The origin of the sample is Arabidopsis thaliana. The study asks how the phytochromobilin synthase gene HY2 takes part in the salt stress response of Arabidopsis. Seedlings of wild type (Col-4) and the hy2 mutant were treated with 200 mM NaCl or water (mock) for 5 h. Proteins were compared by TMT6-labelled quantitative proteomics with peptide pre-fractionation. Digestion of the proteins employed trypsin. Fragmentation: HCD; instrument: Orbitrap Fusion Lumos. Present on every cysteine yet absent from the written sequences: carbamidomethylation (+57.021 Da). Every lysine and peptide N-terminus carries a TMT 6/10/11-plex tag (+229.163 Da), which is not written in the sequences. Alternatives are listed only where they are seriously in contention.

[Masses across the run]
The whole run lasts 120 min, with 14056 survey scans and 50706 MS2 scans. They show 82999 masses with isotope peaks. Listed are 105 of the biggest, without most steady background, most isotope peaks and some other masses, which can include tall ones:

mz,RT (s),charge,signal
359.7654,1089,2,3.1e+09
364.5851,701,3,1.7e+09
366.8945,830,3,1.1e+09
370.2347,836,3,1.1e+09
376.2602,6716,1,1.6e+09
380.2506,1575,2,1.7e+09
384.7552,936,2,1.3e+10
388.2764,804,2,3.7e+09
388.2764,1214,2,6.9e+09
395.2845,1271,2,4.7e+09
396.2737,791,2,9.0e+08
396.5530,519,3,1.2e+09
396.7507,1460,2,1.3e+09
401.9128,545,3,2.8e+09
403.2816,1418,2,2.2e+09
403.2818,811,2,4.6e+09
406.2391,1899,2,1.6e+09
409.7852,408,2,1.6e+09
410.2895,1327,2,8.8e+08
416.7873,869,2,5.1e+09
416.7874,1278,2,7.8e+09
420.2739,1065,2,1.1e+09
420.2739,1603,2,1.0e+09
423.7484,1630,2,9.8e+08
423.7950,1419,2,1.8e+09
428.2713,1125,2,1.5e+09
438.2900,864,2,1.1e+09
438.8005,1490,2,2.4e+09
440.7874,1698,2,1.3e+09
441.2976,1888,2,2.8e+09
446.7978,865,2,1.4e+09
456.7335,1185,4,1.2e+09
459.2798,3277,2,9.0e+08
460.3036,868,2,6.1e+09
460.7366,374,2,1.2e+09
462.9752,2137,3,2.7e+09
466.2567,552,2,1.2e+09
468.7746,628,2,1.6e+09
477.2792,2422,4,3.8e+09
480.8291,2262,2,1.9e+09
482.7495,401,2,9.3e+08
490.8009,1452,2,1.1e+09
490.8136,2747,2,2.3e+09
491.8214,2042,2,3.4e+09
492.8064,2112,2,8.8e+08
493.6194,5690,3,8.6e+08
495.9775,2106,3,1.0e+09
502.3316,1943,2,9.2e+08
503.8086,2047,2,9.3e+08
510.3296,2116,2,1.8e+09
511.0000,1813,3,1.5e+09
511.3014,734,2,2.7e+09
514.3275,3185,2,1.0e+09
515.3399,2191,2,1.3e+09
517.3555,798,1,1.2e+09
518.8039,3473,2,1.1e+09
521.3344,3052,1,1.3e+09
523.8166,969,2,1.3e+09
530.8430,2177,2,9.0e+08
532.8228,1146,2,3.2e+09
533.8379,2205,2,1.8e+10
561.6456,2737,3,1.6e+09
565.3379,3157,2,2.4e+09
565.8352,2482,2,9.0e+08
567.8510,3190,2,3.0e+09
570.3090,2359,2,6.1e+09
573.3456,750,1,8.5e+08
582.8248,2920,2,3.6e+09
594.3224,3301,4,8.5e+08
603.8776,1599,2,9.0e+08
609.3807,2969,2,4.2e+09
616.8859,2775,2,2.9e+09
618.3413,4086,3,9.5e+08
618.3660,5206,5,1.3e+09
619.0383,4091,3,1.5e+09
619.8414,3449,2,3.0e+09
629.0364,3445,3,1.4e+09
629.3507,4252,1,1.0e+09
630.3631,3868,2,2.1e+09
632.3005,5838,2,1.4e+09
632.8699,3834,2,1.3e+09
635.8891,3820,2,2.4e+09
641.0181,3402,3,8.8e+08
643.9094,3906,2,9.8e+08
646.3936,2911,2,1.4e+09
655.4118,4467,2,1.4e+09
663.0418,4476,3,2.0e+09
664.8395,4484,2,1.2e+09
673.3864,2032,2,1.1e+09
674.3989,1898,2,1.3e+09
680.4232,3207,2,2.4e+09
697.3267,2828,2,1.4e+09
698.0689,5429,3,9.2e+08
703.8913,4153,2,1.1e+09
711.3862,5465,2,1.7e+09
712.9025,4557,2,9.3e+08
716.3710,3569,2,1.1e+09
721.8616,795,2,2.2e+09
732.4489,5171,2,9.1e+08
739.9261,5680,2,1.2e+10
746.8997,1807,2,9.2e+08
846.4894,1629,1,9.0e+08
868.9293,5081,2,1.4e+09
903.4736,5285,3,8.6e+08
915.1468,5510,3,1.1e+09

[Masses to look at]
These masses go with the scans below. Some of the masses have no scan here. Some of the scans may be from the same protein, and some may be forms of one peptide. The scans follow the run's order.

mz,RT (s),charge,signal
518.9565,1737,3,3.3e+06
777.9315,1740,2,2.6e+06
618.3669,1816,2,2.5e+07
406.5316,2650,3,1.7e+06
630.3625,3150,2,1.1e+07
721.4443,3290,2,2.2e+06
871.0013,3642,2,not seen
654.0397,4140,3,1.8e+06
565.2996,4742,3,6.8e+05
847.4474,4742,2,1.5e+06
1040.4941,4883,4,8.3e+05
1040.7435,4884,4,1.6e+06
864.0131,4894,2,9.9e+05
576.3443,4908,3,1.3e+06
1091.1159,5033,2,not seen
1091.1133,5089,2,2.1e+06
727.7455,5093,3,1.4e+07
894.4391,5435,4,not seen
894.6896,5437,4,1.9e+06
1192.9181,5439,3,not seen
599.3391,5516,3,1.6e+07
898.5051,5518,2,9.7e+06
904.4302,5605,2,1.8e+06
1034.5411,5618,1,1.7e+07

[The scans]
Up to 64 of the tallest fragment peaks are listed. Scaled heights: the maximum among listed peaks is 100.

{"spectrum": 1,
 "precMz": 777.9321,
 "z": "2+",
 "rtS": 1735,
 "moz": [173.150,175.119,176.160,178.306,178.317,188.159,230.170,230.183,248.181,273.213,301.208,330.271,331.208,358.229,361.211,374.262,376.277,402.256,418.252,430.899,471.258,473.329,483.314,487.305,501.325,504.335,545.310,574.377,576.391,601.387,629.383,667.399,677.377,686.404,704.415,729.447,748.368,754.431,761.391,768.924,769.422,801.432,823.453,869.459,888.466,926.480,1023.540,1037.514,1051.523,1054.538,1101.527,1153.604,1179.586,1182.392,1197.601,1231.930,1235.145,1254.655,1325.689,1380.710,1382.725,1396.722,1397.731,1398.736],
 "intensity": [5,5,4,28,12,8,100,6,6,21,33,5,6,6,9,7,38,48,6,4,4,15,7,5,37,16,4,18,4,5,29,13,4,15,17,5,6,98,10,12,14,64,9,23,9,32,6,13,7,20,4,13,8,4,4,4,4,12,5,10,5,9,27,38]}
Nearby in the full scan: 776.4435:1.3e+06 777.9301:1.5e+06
Top hit: ATVQGN(+0.98)SYQK
Confidence in the match: near certain
Fragment assignments: [(376.28, "y1"), (504.34, "y2"), (667.40, "y3"), (754.43, "y4"), (869.46, "y5"), (926.48, "y6"), (1054.54, "y7"), (1153.60, "y8"), (1254.66, "y9"), (301.21, "b1"), (402.26, "b2"), (501.33, "b3"), (629.38, "b4"), (686.40, "b5"), (801.43, "b6"), (888.47, "b7"), (1051.52, "b8"), (1179.59, "b9"), (487.31, "y2-NH3"), (1037.51, "y7-NH3"), (483.31, "b3-H2O"), (273.21, "a1"), (374.26, "a2"), (473.33, "a3"), (601.39, "a4"), (1023.54, "a8"), (768.92, "precursor-H2O++"), (769.42, "precursor-NH3++"), (230.17, "cleaved tag")]

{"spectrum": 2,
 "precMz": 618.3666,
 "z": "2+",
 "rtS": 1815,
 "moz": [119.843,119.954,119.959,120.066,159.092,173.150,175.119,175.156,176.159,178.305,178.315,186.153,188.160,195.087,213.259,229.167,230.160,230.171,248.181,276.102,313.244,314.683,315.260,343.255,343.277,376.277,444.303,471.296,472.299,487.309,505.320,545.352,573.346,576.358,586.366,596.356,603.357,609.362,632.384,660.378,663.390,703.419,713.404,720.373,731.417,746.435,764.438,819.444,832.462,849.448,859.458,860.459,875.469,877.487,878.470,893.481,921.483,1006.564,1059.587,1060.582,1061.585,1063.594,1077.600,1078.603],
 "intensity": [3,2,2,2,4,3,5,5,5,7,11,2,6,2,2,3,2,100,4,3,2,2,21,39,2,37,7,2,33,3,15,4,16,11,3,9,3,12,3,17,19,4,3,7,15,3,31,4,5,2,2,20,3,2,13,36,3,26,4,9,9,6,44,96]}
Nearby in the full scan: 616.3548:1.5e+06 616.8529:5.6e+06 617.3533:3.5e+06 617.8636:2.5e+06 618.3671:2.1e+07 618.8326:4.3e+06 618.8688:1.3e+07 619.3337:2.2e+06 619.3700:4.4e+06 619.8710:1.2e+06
Top hit: LETSAEK
Confidence in the match: near certain
Fragment assignments: [(376.28, "y1"), (505.32, "y2"), (576.36, "y3"), (663.39, "y4"), (764.44, "y5"), (893.48, "y6"), (343.26, "b1"), (472.30, "b2"), (573.35, "b3"), (660.38, "b4"), (731.42, "b5"), (860.46, "b6"), (487.31, "y2-H2O"), (875.47, "y6-H2O"), (713.40, "b5-H2O"), (315.26, "a1"), (444.30, "a2"), (545.35, "a3"), (632.38, "a4"), (703.42, "a5"), (832.46, "a6"), (609.36, "precursor-H2O++"), (230.17, "cleaved tag")]

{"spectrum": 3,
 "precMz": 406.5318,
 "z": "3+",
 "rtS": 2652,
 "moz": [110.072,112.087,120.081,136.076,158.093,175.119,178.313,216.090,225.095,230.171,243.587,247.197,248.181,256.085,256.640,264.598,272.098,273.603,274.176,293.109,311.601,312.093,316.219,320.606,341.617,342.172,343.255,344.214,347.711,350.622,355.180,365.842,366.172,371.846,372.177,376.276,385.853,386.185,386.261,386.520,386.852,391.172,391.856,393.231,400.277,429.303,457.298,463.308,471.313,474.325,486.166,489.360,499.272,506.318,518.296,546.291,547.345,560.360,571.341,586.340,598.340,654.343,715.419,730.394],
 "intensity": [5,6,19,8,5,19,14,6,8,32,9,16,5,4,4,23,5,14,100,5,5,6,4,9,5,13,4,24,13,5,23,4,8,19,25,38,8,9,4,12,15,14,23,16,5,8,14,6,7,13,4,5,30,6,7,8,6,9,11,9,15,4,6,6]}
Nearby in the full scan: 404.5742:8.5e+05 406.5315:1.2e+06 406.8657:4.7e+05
Top hit: no reliable match

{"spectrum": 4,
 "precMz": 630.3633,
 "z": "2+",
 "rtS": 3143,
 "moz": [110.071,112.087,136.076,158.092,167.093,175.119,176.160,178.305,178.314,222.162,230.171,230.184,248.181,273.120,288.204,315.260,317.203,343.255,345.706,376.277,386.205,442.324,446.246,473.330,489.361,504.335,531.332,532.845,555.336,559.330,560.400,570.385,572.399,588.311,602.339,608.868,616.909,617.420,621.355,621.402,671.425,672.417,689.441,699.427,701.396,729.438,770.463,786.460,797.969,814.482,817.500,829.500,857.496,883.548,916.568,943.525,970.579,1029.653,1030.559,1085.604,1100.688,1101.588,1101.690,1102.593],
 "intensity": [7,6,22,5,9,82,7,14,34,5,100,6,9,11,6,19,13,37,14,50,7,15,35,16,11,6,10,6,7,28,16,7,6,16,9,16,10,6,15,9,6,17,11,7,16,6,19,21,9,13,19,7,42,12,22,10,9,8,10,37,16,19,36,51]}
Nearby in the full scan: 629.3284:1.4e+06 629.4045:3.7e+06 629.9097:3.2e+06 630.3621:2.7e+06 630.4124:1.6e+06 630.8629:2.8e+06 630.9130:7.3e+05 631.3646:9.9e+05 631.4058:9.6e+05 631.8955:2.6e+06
Top hit: SEILGGAIDR
Confidence in the match: near certain
Fragment assignments: [(175.12, "y1"), (588.31, "y6"), (701.40, "y7"), (814.48, "y8"), (943.53, "y9"), (317.20, "b1"), (446.25, "b2"), (559.33, "b3"), (672.42, "b4"), (729.44, "b5"), (786.46, "b6"), (857.50, "b7"), (970.58, "b8"), (1085.60, "b9"), (158.09, "y1-NH3"), (273.12, "y2-NH3"), (386.21, "y3-NH3"), (531.33, "a3"), (829.50, "a7"), (621.36, "precursor-H2O++"), (112.09, "R-NH3 immonium"), (230.17, "cleaved tag")]

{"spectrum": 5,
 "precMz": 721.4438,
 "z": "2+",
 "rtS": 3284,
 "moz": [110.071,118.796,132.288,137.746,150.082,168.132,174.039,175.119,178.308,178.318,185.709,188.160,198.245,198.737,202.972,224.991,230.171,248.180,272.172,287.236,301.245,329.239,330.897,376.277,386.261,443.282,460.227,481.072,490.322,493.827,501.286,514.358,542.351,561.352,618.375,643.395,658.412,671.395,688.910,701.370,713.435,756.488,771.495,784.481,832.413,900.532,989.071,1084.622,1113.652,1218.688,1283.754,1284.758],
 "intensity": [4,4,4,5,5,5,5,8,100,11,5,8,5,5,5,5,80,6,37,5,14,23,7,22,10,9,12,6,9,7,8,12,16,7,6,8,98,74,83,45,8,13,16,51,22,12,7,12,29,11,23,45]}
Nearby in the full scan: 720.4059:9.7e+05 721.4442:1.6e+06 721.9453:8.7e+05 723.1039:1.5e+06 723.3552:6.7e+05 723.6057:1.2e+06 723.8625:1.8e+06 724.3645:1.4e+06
Top hit: VGGVEIPANK
Confidence in the match: near certain
Fragment assignments: [(376.28, "y1"), (490.32, "y2"), (561.35, "y3"), (658.41, "y4"), (771.50, "y5"), (900.53, "y6"), (1113.65, "y9"), (329.24, "b1"), (386.26, "b2"), (443.28, "b3"), (542.35, "b4"), (671.40, "b5"), (784.48, "b6"), (301.25, "a1"), (514.36, "a4"), (643.40, "a5"), (756.49, "a6"), (230.17, "cleaved tag")]

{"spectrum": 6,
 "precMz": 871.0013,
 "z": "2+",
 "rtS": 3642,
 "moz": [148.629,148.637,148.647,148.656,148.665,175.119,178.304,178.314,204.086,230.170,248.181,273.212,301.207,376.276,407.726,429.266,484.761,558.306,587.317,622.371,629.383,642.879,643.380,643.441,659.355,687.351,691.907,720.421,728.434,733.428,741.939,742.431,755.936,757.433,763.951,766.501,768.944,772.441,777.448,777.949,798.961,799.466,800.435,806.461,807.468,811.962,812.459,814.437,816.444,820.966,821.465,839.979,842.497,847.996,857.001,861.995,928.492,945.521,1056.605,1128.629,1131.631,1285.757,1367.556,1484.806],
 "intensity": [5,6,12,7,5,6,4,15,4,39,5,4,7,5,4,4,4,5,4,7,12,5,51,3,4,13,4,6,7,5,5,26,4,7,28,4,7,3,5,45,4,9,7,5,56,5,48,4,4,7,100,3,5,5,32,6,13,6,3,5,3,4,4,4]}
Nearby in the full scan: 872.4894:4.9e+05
Top hit: no peptide assigned

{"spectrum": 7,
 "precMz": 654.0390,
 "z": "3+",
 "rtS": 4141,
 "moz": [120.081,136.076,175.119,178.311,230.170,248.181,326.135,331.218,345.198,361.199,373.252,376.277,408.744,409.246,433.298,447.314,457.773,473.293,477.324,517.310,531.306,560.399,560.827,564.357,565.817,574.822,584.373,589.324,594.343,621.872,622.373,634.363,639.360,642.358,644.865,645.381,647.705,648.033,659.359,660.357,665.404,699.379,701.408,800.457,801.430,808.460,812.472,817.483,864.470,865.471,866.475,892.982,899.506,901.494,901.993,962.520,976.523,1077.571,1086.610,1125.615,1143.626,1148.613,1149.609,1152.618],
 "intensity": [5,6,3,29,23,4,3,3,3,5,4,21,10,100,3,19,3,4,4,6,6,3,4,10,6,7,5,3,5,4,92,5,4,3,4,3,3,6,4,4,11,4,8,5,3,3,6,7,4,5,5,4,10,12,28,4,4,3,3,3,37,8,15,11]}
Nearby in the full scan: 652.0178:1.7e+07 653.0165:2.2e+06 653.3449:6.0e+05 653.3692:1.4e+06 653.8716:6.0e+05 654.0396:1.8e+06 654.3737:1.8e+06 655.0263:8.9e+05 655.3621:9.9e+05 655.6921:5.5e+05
Top hit: DKDPFSFTSTK
Confidence in the match: near certain
Fragment assignments: [(376.28, "y1"), (477.32, "y2"), (564.36, "y3"), (665.40, "y4"), (812.47, "y5"), (899.51, "y6"), (1143.63, "y8"), (808.46, "y10++"), (345.20, "b1"), (817.48, "b3"), (409.25, "b3++"), (457.77, "b4++"), (531.31, "b5++"), (574.82, "b6++"), (1125.62, "y8-H2O"), (800.46, "b3-NH3"), (565.82, "b6-H2O++"), (648.03, "precursor-H2O+++"), (473.29, "int(KD)"), (120.08, "F immonium"), (230.17, "cleaved tag")]

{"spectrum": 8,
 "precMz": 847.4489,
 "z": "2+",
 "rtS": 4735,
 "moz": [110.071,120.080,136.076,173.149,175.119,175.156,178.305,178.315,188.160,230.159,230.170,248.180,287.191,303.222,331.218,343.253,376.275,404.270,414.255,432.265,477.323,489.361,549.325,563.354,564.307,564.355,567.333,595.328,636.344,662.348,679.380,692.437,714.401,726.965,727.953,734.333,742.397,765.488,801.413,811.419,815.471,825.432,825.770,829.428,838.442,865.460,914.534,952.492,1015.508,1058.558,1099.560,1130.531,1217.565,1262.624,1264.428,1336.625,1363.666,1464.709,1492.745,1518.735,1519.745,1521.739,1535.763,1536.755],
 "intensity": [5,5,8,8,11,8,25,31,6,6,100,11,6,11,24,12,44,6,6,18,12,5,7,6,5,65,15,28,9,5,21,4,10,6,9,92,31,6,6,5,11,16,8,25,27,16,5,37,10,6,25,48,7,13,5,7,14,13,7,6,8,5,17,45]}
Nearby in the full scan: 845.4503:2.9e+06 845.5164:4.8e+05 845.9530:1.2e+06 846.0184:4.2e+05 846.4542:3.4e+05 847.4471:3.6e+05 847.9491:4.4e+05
Top hit: TTYFSWDSTK
Confidence in the match: near certain
Fragment assignments: [(376.28, "y1"), (477.32, "y2"), (564.36, "y3"), (679.38, "y4"), (865.46, "y5"), (952.49, "y6"), (1099.56, "y7"), (1262.62, "y8"), (1363.67, "y9"), (331.22, "b1"), (432.27, "b2"), (595.33, "b3"), (742.40, "b4"), (829.43, "b5"), (1015.51, "b6"), (1130.53, "b7"), (1217.57, "b8"), (414.26, "b2-H2O"), (811.42, "b5-H2O"), (303.22, "a1"), (404.27, "a2"), (567.33, "a3"), (714.40, "a4"), (838.44, "precursor-H2O++"), (120.08, "F immonium"), (136.08, "Y immonium"), (230.17, "cleaved tag")]

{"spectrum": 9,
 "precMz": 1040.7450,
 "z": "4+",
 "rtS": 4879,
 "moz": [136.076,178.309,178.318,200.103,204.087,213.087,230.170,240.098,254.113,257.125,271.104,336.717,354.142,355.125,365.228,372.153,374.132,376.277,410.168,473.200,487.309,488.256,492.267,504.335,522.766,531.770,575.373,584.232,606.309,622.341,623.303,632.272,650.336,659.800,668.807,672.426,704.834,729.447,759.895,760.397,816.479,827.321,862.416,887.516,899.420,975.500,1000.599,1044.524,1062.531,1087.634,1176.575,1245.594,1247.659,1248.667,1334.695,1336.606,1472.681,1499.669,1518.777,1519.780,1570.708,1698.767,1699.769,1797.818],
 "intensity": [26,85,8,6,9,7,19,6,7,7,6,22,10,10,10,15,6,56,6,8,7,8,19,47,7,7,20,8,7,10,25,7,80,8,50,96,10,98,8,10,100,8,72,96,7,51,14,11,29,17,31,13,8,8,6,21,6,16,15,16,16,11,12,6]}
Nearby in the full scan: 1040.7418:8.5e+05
Top hit: FDGTPDLSNCYAQVSDNGVQQDPSSCSIASGPAQK selected as M+1
Confidence in the match: very likely
Other possibilities: FDGTPDLSNCYAQVSDN(+0.98)GVQQDPSSCSIASGPAQK, long shot
Fragment assignments (best match): [(376.28, "y1"), (504.34, "y2"), (575.37, "y3"), (672.43, "y4"), (336.72, "y4++"), (729.45, "y5"), (365.23, "y5++"), (816.48, "y6"), (887.52, "y7"), (1000.60, "y8"), (1087.63, "y9"), (1247.66, "y10"), (1334.70, "y11"), (1518.78, "y13"), (759.90, "y13++"), (492.27, "b2"), (650.34, "b4"), (862.42, "b6"), (975.50, "b7"), (1062.53, "b8"), (1176.58, "b9"), (1336.61, "b10"), (1499.67, "b11"), (1570.71, "b12"), (1698.77, "b13"), (487.31, "y2-NH3"), (1044.52, "b8-H2O"), (622.34, "a4"), (200.10, "int(AQ)"), (213.09, "int(PD)"), (257.13, "int(QQ)"), (372.15, "int(QQD)"), (374.13, "int(SDNG)"), (632.27, "int(PSSCSI)"), (136.08, "Y immonium"), (230.17, "cleaved tag"), (760.40, "y13++ isotope"), (1248.67, "y10 isotope"), (1519.78, "y13 isotope"), (1699.77, "b13 isotope")]

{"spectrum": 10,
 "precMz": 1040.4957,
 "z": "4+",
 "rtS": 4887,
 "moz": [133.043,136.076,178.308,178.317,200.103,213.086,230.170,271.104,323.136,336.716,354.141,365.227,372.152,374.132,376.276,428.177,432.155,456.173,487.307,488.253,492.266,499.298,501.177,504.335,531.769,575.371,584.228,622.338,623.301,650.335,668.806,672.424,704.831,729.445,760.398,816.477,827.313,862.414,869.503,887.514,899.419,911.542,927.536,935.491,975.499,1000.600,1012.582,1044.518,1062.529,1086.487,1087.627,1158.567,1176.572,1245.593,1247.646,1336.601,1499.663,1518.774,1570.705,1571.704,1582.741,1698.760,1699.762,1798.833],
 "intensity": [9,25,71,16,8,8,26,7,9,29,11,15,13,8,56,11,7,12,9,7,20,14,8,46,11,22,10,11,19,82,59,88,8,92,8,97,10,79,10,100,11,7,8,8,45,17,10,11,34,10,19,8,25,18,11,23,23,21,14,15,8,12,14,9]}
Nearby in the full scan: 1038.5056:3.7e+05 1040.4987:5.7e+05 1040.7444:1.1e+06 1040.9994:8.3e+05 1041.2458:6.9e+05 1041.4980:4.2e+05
Top hit: FDGTPDLSNCYAQVSDNGVQQDPSSCSIASGPAQK
Confidence in the match: near certain
Fragment assignments: [(376.28, "y1"), (504.34, "y2"), (575.37, "y3"), (672.42, "y4"), (336.72, "y4++"), (729.45, "y5"), (365.23, "y5++"), (816.48, "y6"), (887.51, "y7"), (1000.60, "y8"), (1087.63, "y9"), (1518.77, "y13"), (492.27, "b2"), (650.34, "b4"), (862.41, "b6"), (975.50, "b7"), (1062.53, "b8"), (1176.57, "b9"), (1336.60, "b10"), (1499.66, "b11"), (1570.71, "b12"), (1698.76, "b13"), (487.31, "y2-NH3"), (869.50, "y7-H2O"), (1044.52, "b8-H2O"), (1158.57, "b9-H2O"), (622.34, "a4"), (200.10, "int(AQ)"), (213.09, "int(PD)"), (372.15, "int(QQD)"), (374.13, "int(SDNG)"), (428.18, "int(QDPS)"), (432.16, "int(PSSC)"), (133.04, "C(cam) immonium"), (136.08, "Y immonium"), (230.17, "cleaved tag"), (1571.70, "b12 isotope"), (1699.76, "b13 isotope")]

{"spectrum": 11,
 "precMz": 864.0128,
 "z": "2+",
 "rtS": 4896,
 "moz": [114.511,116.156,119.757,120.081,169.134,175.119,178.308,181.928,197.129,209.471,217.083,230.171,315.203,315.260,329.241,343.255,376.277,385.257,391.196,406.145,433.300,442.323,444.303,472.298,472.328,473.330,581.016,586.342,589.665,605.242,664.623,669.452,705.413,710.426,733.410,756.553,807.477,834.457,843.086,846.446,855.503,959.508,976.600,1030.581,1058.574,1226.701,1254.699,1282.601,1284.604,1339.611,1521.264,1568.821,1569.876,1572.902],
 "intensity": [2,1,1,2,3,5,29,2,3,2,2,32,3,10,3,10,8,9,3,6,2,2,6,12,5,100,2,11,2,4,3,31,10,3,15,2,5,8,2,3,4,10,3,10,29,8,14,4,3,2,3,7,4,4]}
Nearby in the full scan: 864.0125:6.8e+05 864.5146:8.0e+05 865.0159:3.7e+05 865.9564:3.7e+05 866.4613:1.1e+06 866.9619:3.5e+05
Top hit: IENFEPVPVPK
Confidence in the match: near certain
Fragment assignments: [(376.28, "y1"), (473.33, "y2"), (669.45, "y4"), (343.26, "b1"), (472.30, "b2"), (586.34, "b3"), (733.41, "b4"), (959.51, "b6"), (1058.57, "b7"), (1254.70, "b9"), (976.60, "y7-H2O"), (315.26, "a1"), (444.30, "a2"), (705.41, "a4"), (1030.58, "a7"), (1226.70, "a9"), (855.50, "precursor-NH3++"), (169.13, "int(PV-CO)"), (197.13, "int(PV)"), (120.08, "F immonium"), (230.17, "cleaved tag")]

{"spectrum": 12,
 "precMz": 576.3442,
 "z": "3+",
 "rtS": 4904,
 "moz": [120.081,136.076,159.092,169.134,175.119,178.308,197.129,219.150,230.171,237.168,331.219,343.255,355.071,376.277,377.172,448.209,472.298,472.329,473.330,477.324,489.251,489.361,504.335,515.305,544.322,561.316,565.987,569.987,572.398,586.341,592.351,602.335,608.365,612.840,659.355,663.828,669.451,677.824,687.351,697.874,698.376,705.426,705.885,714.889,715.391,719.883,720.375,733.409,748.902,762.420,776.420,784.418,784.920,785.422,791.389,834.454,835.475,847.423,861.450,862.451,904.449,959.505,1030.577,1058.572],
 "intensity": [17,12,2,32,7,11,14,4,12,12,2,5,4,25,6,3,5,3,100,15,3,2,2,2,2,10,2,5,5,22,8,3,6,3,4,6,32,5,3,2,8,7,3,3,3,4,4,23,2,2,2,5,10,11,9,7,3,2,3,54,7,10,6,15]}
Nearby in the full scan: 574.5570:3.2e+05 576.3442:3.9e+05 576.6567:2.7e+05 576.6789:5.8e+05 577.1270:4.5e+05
Same neutral mass as scan 11, at another charge and at about the same time. The peaks in common include scan 11's b2, b3, b4, b6, b7, y1, y2 and y4.
Top hit: IENFEPVPVPK
Confidence in the match: near certain
Fragment assignments: [(376.28, "y1"), (473.33, "y2"), (237.17, "y2++"), (572.40, "y3"), (669.45, "y4"), (343.26, "b1"), (472.30, "b2"), (586.34, "b3"), (733.41, "b4"), (862.45, "b5"), (959.51, "b6"), (1058.57, "b7"), (834.45, "a5"), (1030.58, "a7"), (169.13, "int(PV-CO)"), (197.13, "int(PV)"), (120.08, "F immonium"), (230.17, "cleaved tag")]

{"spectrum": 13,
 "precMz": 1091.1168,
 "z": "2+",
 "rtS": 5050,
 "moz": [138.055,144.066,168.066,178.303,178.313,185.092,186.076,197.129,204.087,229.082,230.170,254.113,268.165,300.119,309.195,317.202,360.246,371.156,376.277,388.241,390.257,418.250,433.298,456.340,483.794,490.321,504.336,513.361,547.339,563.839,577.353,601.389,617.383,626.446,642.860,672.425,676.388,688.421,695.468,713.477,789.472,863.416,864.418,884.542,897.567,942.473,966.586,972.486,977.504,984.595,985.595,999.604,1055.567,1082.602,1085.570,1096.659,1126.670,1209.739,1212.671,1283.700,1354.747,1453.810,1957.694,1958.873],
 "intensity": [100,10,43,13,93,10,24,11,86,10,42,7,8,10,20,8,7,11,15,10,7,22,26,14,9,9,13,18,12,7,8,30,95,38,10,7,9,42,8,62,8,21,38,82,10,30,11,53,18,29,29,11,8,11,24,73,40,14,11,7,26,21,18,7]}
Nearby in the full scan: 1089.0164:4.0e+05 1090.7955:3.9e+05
Top hit: STPVNEDIPPLLEGGGK
Confidence in the match: near certain
Fragment assignments: [(376.28, "y1"), (433.30, "y2"), (490.32, "y3"), (547.34, "y4"), (676.39, "y5"), (789.47, "y6"), (999.60, "y8"), (1096.66, "y9"), (1209.74, "y10"), (1453.81, "y12"), (317.20, "b1"), (418.25, "b2"), (972.49, "b7"), (1085.57, "b8"), (884.54, "y7-H2O"), (390.26, "a2"), (1082.60, "precursor-NH3++"), (230.17, "cleaved tag")]

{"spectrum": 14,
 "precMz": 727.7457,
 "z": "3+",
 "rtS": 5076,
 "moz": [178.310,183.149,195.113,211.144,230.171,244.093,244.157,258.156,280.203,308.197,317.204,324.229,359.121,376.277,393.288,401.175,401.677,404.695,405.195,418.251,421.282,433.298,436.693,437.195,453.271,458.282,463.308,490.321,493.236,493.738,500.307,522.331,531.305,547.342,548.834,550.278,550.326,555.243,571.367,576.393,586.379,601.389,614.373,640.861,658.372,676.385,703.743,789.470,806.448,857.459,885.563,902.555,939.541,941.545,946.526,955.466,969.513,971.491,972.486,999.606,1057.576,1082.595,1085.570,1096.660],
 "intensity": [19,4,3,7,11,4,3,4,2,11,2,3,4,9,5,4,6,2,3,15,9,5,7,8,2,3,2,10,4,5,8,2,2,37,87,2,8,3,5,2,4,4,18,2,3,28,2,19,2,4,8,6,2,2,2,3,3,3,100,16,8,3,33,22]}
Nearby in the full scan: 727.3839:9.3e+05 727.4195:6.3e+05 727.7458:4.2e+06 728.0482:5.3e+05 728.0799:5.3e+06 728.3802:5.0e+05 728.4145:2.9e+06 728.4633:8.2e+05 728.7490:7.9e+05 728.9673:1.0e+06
Same neutral mass as scan 13, in a different charge state and at about the same time. Recurring here: scan 13's y1, y2, y3, y4, y5, y6, y8 and y9.
Top hit: STPVNEDIPPLLEGGGK
Confidence in the match: near certain
Fragment assignments: [(376.28, "y1"), (433.30, "y2"), (490.32, "y3"), (547.34, "y4"), (676.39, "y5"), (789.47, "y6"), (902.56, "y7"), (999.61, "y8"), (500.31, "y8++"), (1096.66, "y9"), (548.83, "y9++"), (317.20, "b1"), (418.25, "b2"), (614.37, "b4"), (857.46, "b6"), (972.49, "b7"), (1085.57, "b8"), (658.37, "y5-H2O"), (955.47, "b7-NH3"), (586.38, "a4"), (1057.58, "a8"), (183.15, "int(IP-CO)"), (195.11, "int(PP)"), (211.14, "int(IP)"), (244.09, "int(NE)"), (308.20, "int(IPP)"), (324.23, "int(PLL)"), (359.12, "int(NED)"), (421.28, "int(IPPL)"), (453.27, "int(PLLE)"), (550.33, "int(PPLLE)"), (555.24, "int(PVNED)"), (230.17, "cleaved tag")]

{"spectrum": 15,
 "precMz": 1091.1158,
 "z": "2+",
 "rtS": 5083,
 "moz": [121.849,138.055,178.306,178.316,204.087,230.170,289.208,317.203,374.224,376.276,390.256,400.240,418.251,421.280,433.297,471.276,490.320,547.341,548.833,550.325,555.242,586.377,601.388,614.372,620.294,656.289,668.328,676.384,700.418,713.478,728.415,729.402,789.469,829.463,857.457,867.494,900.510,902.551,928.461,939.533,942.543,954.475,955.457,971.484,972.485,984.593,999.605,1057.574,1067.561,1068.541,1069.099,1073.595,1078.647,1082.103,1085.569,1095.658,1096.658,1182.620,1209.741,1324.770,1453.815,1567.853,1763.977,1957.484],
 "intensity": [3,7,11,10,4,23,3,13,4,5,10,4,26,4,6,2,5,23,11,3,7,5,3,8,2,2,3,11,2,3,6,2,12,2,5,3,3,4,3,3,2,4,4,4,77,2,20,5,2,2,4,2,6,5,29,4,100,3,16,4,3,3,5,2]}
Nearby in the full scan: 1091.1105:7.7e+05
Same neutral mass as scan 14, in a different charge state and at about the same time. Recurring here: that scan's y3, y4, y5, y6, y7, y8, y9 and y9++.
Top hit: STPVNEDIPPLLEGGGK
Confidence in the match: near certain
Fragment assignments: [(376.28, "y1"), (433.30, "y2"), (490.32, "y3"), (547.34, "y4"), (676.38, "y5"), (789.47, "y6"), (902.55, "y7"), (999.61, "y8"), (1096.66, "y9"), (548.83, "y9++"), (1209.74, "y10"), (1324.77, "y11"), (1453.82, "y12"), (1567.85, "y13"), (1763.98, "y15"), (317.20, "b1"), (418.25, "b2"), (614.37, "b4"), (728.42, "b5"), (857.46, "b6"), (972.49, "b7"), (1085.57, "b8"), (1182.62, "b9"), (1078.65, "y9-H2O"), (400.24, "b2-H2O"), (954.48, "b7-H2O"), (955.46, "b7-NH3"), (1067.56, "b8-H2O"), (1068.54, "b8-NH3"), (289.21, "a1"), (390.26, "a2"), (586.38, "a4"), (700.42, "a5"), (829.46, "a6"), (1057.57, "a8"), (1082.10, "precursor-H2O++"), (421.28, "int(IPPL)"), (550.33, "int(PPLLE)"), (555.24, "int(PVNED)"), (668.33, "int(PVNEDI)"), (230.17, "cleaved tag")]

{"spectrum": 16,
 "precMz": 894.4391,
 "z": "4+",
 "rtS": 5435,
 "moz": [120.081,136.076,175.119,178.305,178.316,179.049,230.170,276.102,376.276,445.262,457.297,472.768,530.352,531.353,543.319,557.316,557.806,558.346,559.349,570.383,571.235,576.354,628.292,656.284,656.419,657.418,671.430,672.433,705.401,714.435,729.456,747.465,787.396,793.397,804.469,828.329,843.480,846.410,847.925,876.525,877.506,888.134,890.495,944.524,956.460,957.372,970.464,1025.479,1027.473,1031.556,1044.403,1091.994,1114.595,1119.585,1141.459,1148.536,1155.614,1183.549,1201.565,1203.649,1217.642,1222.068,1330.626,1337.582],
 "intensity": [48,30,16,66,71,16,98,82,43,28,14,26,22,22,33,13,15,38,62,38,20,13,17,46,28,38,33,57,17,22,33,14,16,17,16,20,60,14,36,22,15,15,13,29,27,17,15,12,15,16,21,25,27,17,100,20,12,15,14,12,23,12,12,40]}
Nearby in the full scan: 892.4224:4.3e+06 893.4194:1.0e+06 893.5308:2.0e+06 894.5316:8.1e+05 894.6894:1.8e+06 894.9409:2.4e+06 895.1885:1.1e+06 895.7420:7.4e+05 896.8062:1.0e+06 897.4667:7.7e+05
Top hit: NILSGETSTFLEDEDKPVPSEGDSCSFR
Confidence in the match: near certain
Fragment assignments: [(175.12, "y1"), (656.28, "y5"), (828.33, "y7"), (957.37, "y8"), (1044.40, "y9"), (1141.46, "y10"), (571.24, "y10++"), (1337.58, "y12"), (847.93, "y13++"), (1027.47, "y16++"), (1091.99, "y17++"), (1148.54, "y18++"), (1222.07, "y19++"), (457.30, "b2"), (570.38, "b3"), (657.42, "b4"), (714.44, "b5"), (843.48, "b6"), (944.52, "b7"), (1031.56, "b8"), (1119.59, "b16++"), (1217.64, "b18++"), (1114.60, "b9-H2O"), (120.08, "F immonium"), (230.17, "cleaved tag")]

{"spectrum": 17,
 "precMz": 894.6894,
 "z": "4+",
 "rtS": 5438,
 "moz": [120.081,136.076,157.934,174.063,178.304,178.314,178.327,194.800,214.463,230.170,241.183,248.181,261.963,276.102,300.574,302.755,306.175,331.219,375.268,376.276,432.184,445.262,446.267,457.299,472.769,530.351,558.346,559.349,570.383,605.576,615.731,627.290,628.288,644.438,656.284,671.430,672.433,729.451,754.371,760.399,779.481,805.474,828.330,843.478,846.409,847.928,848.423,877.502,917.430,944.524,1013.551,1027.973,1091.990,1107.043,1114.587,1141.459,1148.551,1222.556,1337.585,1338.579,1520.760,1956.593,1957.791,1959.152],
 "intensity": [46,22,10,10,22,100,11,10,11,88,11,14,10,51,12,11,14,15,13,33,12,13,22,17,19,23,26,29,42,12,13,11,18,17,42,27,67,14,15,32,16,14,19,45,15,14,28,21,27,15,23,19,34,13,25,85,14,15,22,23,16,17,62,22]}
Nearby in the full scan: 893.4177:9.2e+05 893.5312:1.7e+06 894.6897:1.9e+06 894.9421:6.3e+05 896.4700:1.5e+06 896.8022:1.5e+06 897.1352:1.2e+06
Top hit: NILSGETSTFLEDEDKPVPSEGDSCSFR selected as M+1
Confidence in the match: very likely
Fragment assignments: [(656.28, "y5"), (828.33, "y7"), (1141.46, "y10"), (1337.59, "y12"), (847.93, "y13++"), (1091.99, "y17++"), (1148.55, "y18++"), (457.30, "b2"), (570.38, "b3"), (843.48, "b6"), (944.52, "b7"), (1013.55, "b8-H2O"), (1114.59, "b9-H2O"), (120.08, "F immonium"), (230.17, "cleaved tag"), (848.42, "y13++ isotope"), (1338.58, "y12 isotope")]

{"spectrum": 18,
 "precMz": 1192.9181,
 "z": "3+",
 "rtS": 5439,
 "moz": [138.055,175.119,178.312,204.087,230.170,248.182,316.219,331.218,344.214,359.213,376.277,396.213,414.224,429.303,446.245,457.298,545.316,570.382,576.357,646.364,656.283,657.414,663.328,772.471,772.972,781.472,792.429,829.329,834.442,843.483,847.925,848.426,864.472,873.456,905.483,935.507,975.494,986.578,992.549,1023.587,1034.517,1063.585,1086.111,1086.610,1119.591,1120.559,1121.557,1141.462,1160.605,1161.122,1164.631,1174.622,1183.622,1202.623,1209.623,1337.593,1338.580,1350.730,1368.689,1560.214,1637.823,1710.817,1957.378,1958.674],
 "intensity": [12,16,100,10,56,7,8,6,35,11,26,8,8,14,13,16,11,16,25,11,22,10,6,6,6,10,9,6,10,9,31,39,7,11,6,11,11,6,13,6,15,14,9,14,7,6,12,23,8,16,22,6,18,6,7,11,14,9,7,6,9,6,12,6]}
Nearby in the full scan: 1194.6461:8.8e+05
Top hit: NILSGETSTFLEDEDKPVPSEGDSCSFR selected as M+2
Confidence in the match: very likely
Fragment assignments: [(175.12, "y1"), (656.28, "y5"), (1141.46, "y10"), (1337.59, "y12"), (847.93, "y13++"), (344.21, "b1"), (457.30, "b2"), (570.38, "b3"), (657.41, "b4"), (843.48, "b6"), (1119.59, "b16++"), (316.22, "a1"), (429.30, "a2"), (230.17, "cleaved tag"), (848.43, "y13++ isotope")]

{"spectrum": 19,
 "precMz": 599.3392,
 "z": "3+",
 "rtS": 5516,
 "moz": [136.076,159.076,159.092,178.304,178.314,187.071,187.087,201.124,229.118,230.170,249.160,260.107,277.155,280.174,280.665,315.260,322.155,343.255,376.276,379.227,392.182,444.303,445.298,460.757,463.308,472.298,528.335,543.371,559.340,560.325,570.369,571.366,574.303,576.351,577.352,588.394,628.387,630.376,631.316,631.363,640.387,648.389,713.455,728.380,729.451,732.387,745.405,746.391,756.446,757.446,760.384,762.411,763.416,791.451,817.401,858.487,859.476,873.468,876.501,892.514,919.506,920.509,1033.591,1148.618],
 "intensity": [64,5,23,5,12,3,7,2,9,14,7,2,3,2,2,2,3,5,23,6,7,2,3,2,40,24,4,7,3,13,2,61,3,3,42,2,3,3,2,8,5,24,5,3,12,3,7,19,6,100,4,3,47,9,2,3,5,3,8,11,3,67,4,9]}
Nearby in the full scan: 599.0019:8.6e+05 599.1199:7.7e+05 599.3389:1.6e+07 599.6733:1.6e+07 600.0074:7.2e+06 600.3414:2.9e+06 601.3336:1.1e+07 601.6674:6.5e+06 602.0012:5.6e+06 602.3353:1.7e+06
Top hit: LEVWYIDANSK
Confidence in the match: near certain
Fragment assignments: [(376.28, "y1"), (463.31, "y2"), (577.35, "y3"), (648.39, "y4"), (763.42, "y5"), (876.50, "y6"), (343.26, "b1"), (472.30, "b2"), (571.37, "b3"), (757.45, "b4"), (920.51, "b5"), (1033.59, "b6"), (1148.62, "b7"), (445.30, "y2-H2O"), (559.34, "y3-H2O"), (560.33, "y3-NH3"), (280.17, "y3-H2O++"), (280.67, "y3-NH3++"), (630.38, "y4-H2O"), (631.36, "y4-NH3"), (745.41, "y5-H2O"), (746.39, "y5-NH3"), (858.49, "y6-H2O"), (859.48, "y6-NH3"), (315.26, "a1"), (444.30, "a2"), (543.37, "a3"), (729.45, "a4"), (892.51, "a5"), (159.08, "int(DA-CO)"), (187.07, "int(DA)"), (201.12, "int(EV-CO)"), (229.12, "int(EV)"), (249.16, "int(YI-CO)"), (277.16, "int(YI)"), (392.18, "int(YID)"), (136.08, "Y immonium"), (159.09, "W immonium"), (230.17, "cleaved tag")]

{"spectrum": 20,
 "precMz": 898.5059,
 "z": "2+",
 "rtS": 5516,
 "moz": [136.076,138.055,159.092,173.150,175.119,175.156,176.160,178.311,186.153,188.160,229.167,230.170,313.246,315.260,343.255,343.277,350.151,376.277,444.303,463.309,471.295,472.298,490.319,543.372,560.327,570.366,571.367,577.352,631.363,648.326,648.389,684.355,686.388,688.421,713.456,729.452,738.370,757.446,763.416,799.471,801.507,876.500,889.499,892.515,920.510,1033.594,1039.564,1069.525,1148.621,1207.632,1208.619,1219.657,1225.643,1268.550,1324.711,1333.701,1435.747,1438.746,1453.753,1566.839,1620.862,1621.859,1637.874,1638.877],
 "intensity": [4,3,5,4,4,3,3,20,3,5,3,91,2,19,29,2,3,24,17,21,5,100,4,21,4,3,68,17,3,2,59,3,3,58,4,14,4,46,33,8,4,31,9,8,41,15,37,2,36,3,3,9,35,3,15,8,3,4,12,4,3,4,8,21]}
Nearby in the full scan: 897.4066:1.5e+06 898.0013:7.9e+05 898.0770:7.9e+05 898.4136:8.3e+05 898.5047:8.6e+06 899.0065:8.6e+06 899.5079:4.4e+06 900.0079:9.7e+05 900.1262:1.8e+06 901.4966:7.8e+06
Same neutral mass as scan 19, at another charge and at about the same time. Recurring here: scan 19's b6, b7, y1, y2, y3, y4, y5 and y6.
Top hit: LEVWYIDANSK
Confidence in the match: near certain
Fragment assignments: [(376.28, "y1"), (463.31, "y2"), (577.35, "y3"), (648.39, "y4"), (763.42, "y5"), (876.50, "y6"), (1039.56, "y7"), (1225.64, "y8"), (1324.71, "y9"), (1453.75, "y10"), (343.26, "b1"), (472.30, "b2"), (571.37, "b3"), (757.45, "b4"), (920.51, "b5"), (1033.59, "b6"), (1148.62, "b7"), (1219.66, "b8"), (1333.70, "b9"), (560.33, "y3-NH3"), (631.36, "y4-NH3"), (1207.63, "y8-H2O"), (1208.62, "y8-NH3"), (1435.75, "y10-H2O"), (315.26, "a1"), (444.30, "a2"), (543.37, "a3"), (729.45, "a4"), (892.52, "a5"), (889.50, "precursor-H2O++"), (350.15, "int(WY)"), (136.08, "Y immonium"), (159.09, "W immonium"), (230.17, "cleaved tag")]

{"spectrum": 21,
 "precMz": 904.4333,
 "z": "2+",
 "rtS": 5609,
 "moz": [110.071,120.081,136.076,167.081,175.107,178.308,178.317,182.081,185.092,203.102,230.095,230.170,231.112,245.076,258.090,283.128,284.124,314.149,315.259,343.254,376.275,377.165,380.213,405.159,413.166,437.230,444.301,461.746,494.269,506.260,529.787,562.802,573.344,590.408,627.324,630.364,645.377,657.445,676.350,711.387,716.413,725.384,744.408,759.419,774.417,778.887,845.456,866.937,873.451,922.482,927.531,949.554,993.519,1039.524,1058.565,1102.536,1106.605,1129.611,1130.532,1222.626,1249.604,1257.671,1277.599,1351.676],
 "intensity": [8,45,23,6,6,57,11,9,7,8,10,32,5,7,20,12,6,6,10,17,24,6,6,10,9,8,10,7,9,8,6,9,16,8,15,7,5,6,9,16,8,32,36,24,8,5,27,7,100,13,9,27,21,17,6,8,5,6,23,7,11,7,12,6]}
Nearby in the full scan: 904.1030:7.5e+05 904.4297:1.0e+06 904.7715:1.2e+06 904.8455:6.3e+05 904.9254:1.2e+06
Top hit: ITEGNEPCFFTTY
Confidence in the match: very likely
Fragment assignments: [(182.08, "y1"), (283.13, "y2"), (343.25, "b1"), (444.30, "b2"), (573.34, "b3"), (630.36, "b4"), (744.41, "b5"), (873.45, "b6"), (1130.53, "b8"), (1277.60, "b9"), (315.26, "a1"), (716.41, "a5"), (845.46, "a6"), (1102.54, "a8"), (1249.60, "a9"), (405.16, "int(PCF)"), (120.08, "F immonium"), (136.08, "Y immonium"), (230.17, "cleaved tag")]

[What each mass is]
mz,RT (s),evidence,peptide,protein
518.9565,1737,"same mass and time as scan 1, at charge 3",ATVQGN(+0.98)SYQK,VLN3
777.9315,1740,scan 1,ATVQGN(+0.98)SYQK,VLN3
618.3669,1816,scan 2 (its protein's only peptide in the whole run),LETSAEK,AT3g25550/MWL2_17 (Q9LSU9) (rests on one peptide)
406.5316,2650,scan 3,unassigned,-
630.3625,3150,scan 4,SEILGGAIDR,CKB3 (or a close relative)
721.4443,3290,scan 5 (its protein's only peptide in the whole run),VGGVEIPANK,RPS13 (rests on one peptide)
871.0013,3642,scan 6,unassigned,-
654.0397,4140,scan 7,DKDPFSFTSTK,CKB3
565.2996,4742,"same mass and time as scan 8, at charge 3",TTYFSWDSTK,VLN3
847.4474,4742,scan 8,TTYFSWDSTK,VLN3
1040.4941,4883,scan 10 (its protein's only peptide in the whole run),FDGTPDLSNCYAQVSDNGVQQDPSSCSIASGPAQK,FOCL1 (rests on one peptide)
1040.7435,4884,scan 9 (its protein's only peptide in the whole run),FDGTPDLSNCYAQVSDNGVQQDPSSCSIASGPAQK selected as M+1,FOCL1 (rests on one peptide)
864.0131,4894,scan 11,IENFEPVPVPK,VLN3
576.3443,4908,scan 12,IENFEPVPVPK,VLN3
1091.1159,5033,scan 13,STPVNEDIPPLLEGGGK,VLN3
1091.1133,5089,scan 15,STPVNEDIPPLLEGGGK,VLN3
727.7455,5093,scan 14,STPVNEDIPPLLEGGGK,VLN3
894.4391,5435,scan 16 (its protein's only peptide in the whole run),NILSGETSTFLEDEDKPVPSEGDSCSFR,UBC23 (rests on one peptide)
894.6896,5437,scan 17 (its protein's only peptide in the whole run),NILSGETSTFLEDEDKPVPSEGDSCSFR selected as M+1,UBC23 (rests on one peptide)
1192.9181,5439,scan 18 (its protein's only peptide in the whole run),NILSGETSTFLEDEDKPVPSEGDSCSFR selected as M+2,UBC23 (rests on one peptide)
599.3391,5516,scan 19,LEVWYIDANSK,VLN3
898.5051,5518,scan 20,LEVWYIDANSK,VLN3
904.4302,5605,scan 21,ITEGNEPCFFTTY,VLN3
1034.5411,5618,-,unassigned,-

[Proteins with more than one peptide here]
- Scans 1, 8, 11, 12, 13, 14, 15, 19, 20 and 21: 6 peptides of Villin-3 (VLN3, O81645). These scans cover residues 26-36, 377-404 and 704-733 of its 965 residues.
- Scans 4 and 7: 2 peptides of Casein kinase II subunit beta-3 (CKB3, O81275). These scans cover residues 16-25 and 53-63 of its 276 residues. 1 of the peptides could also come from a close relative.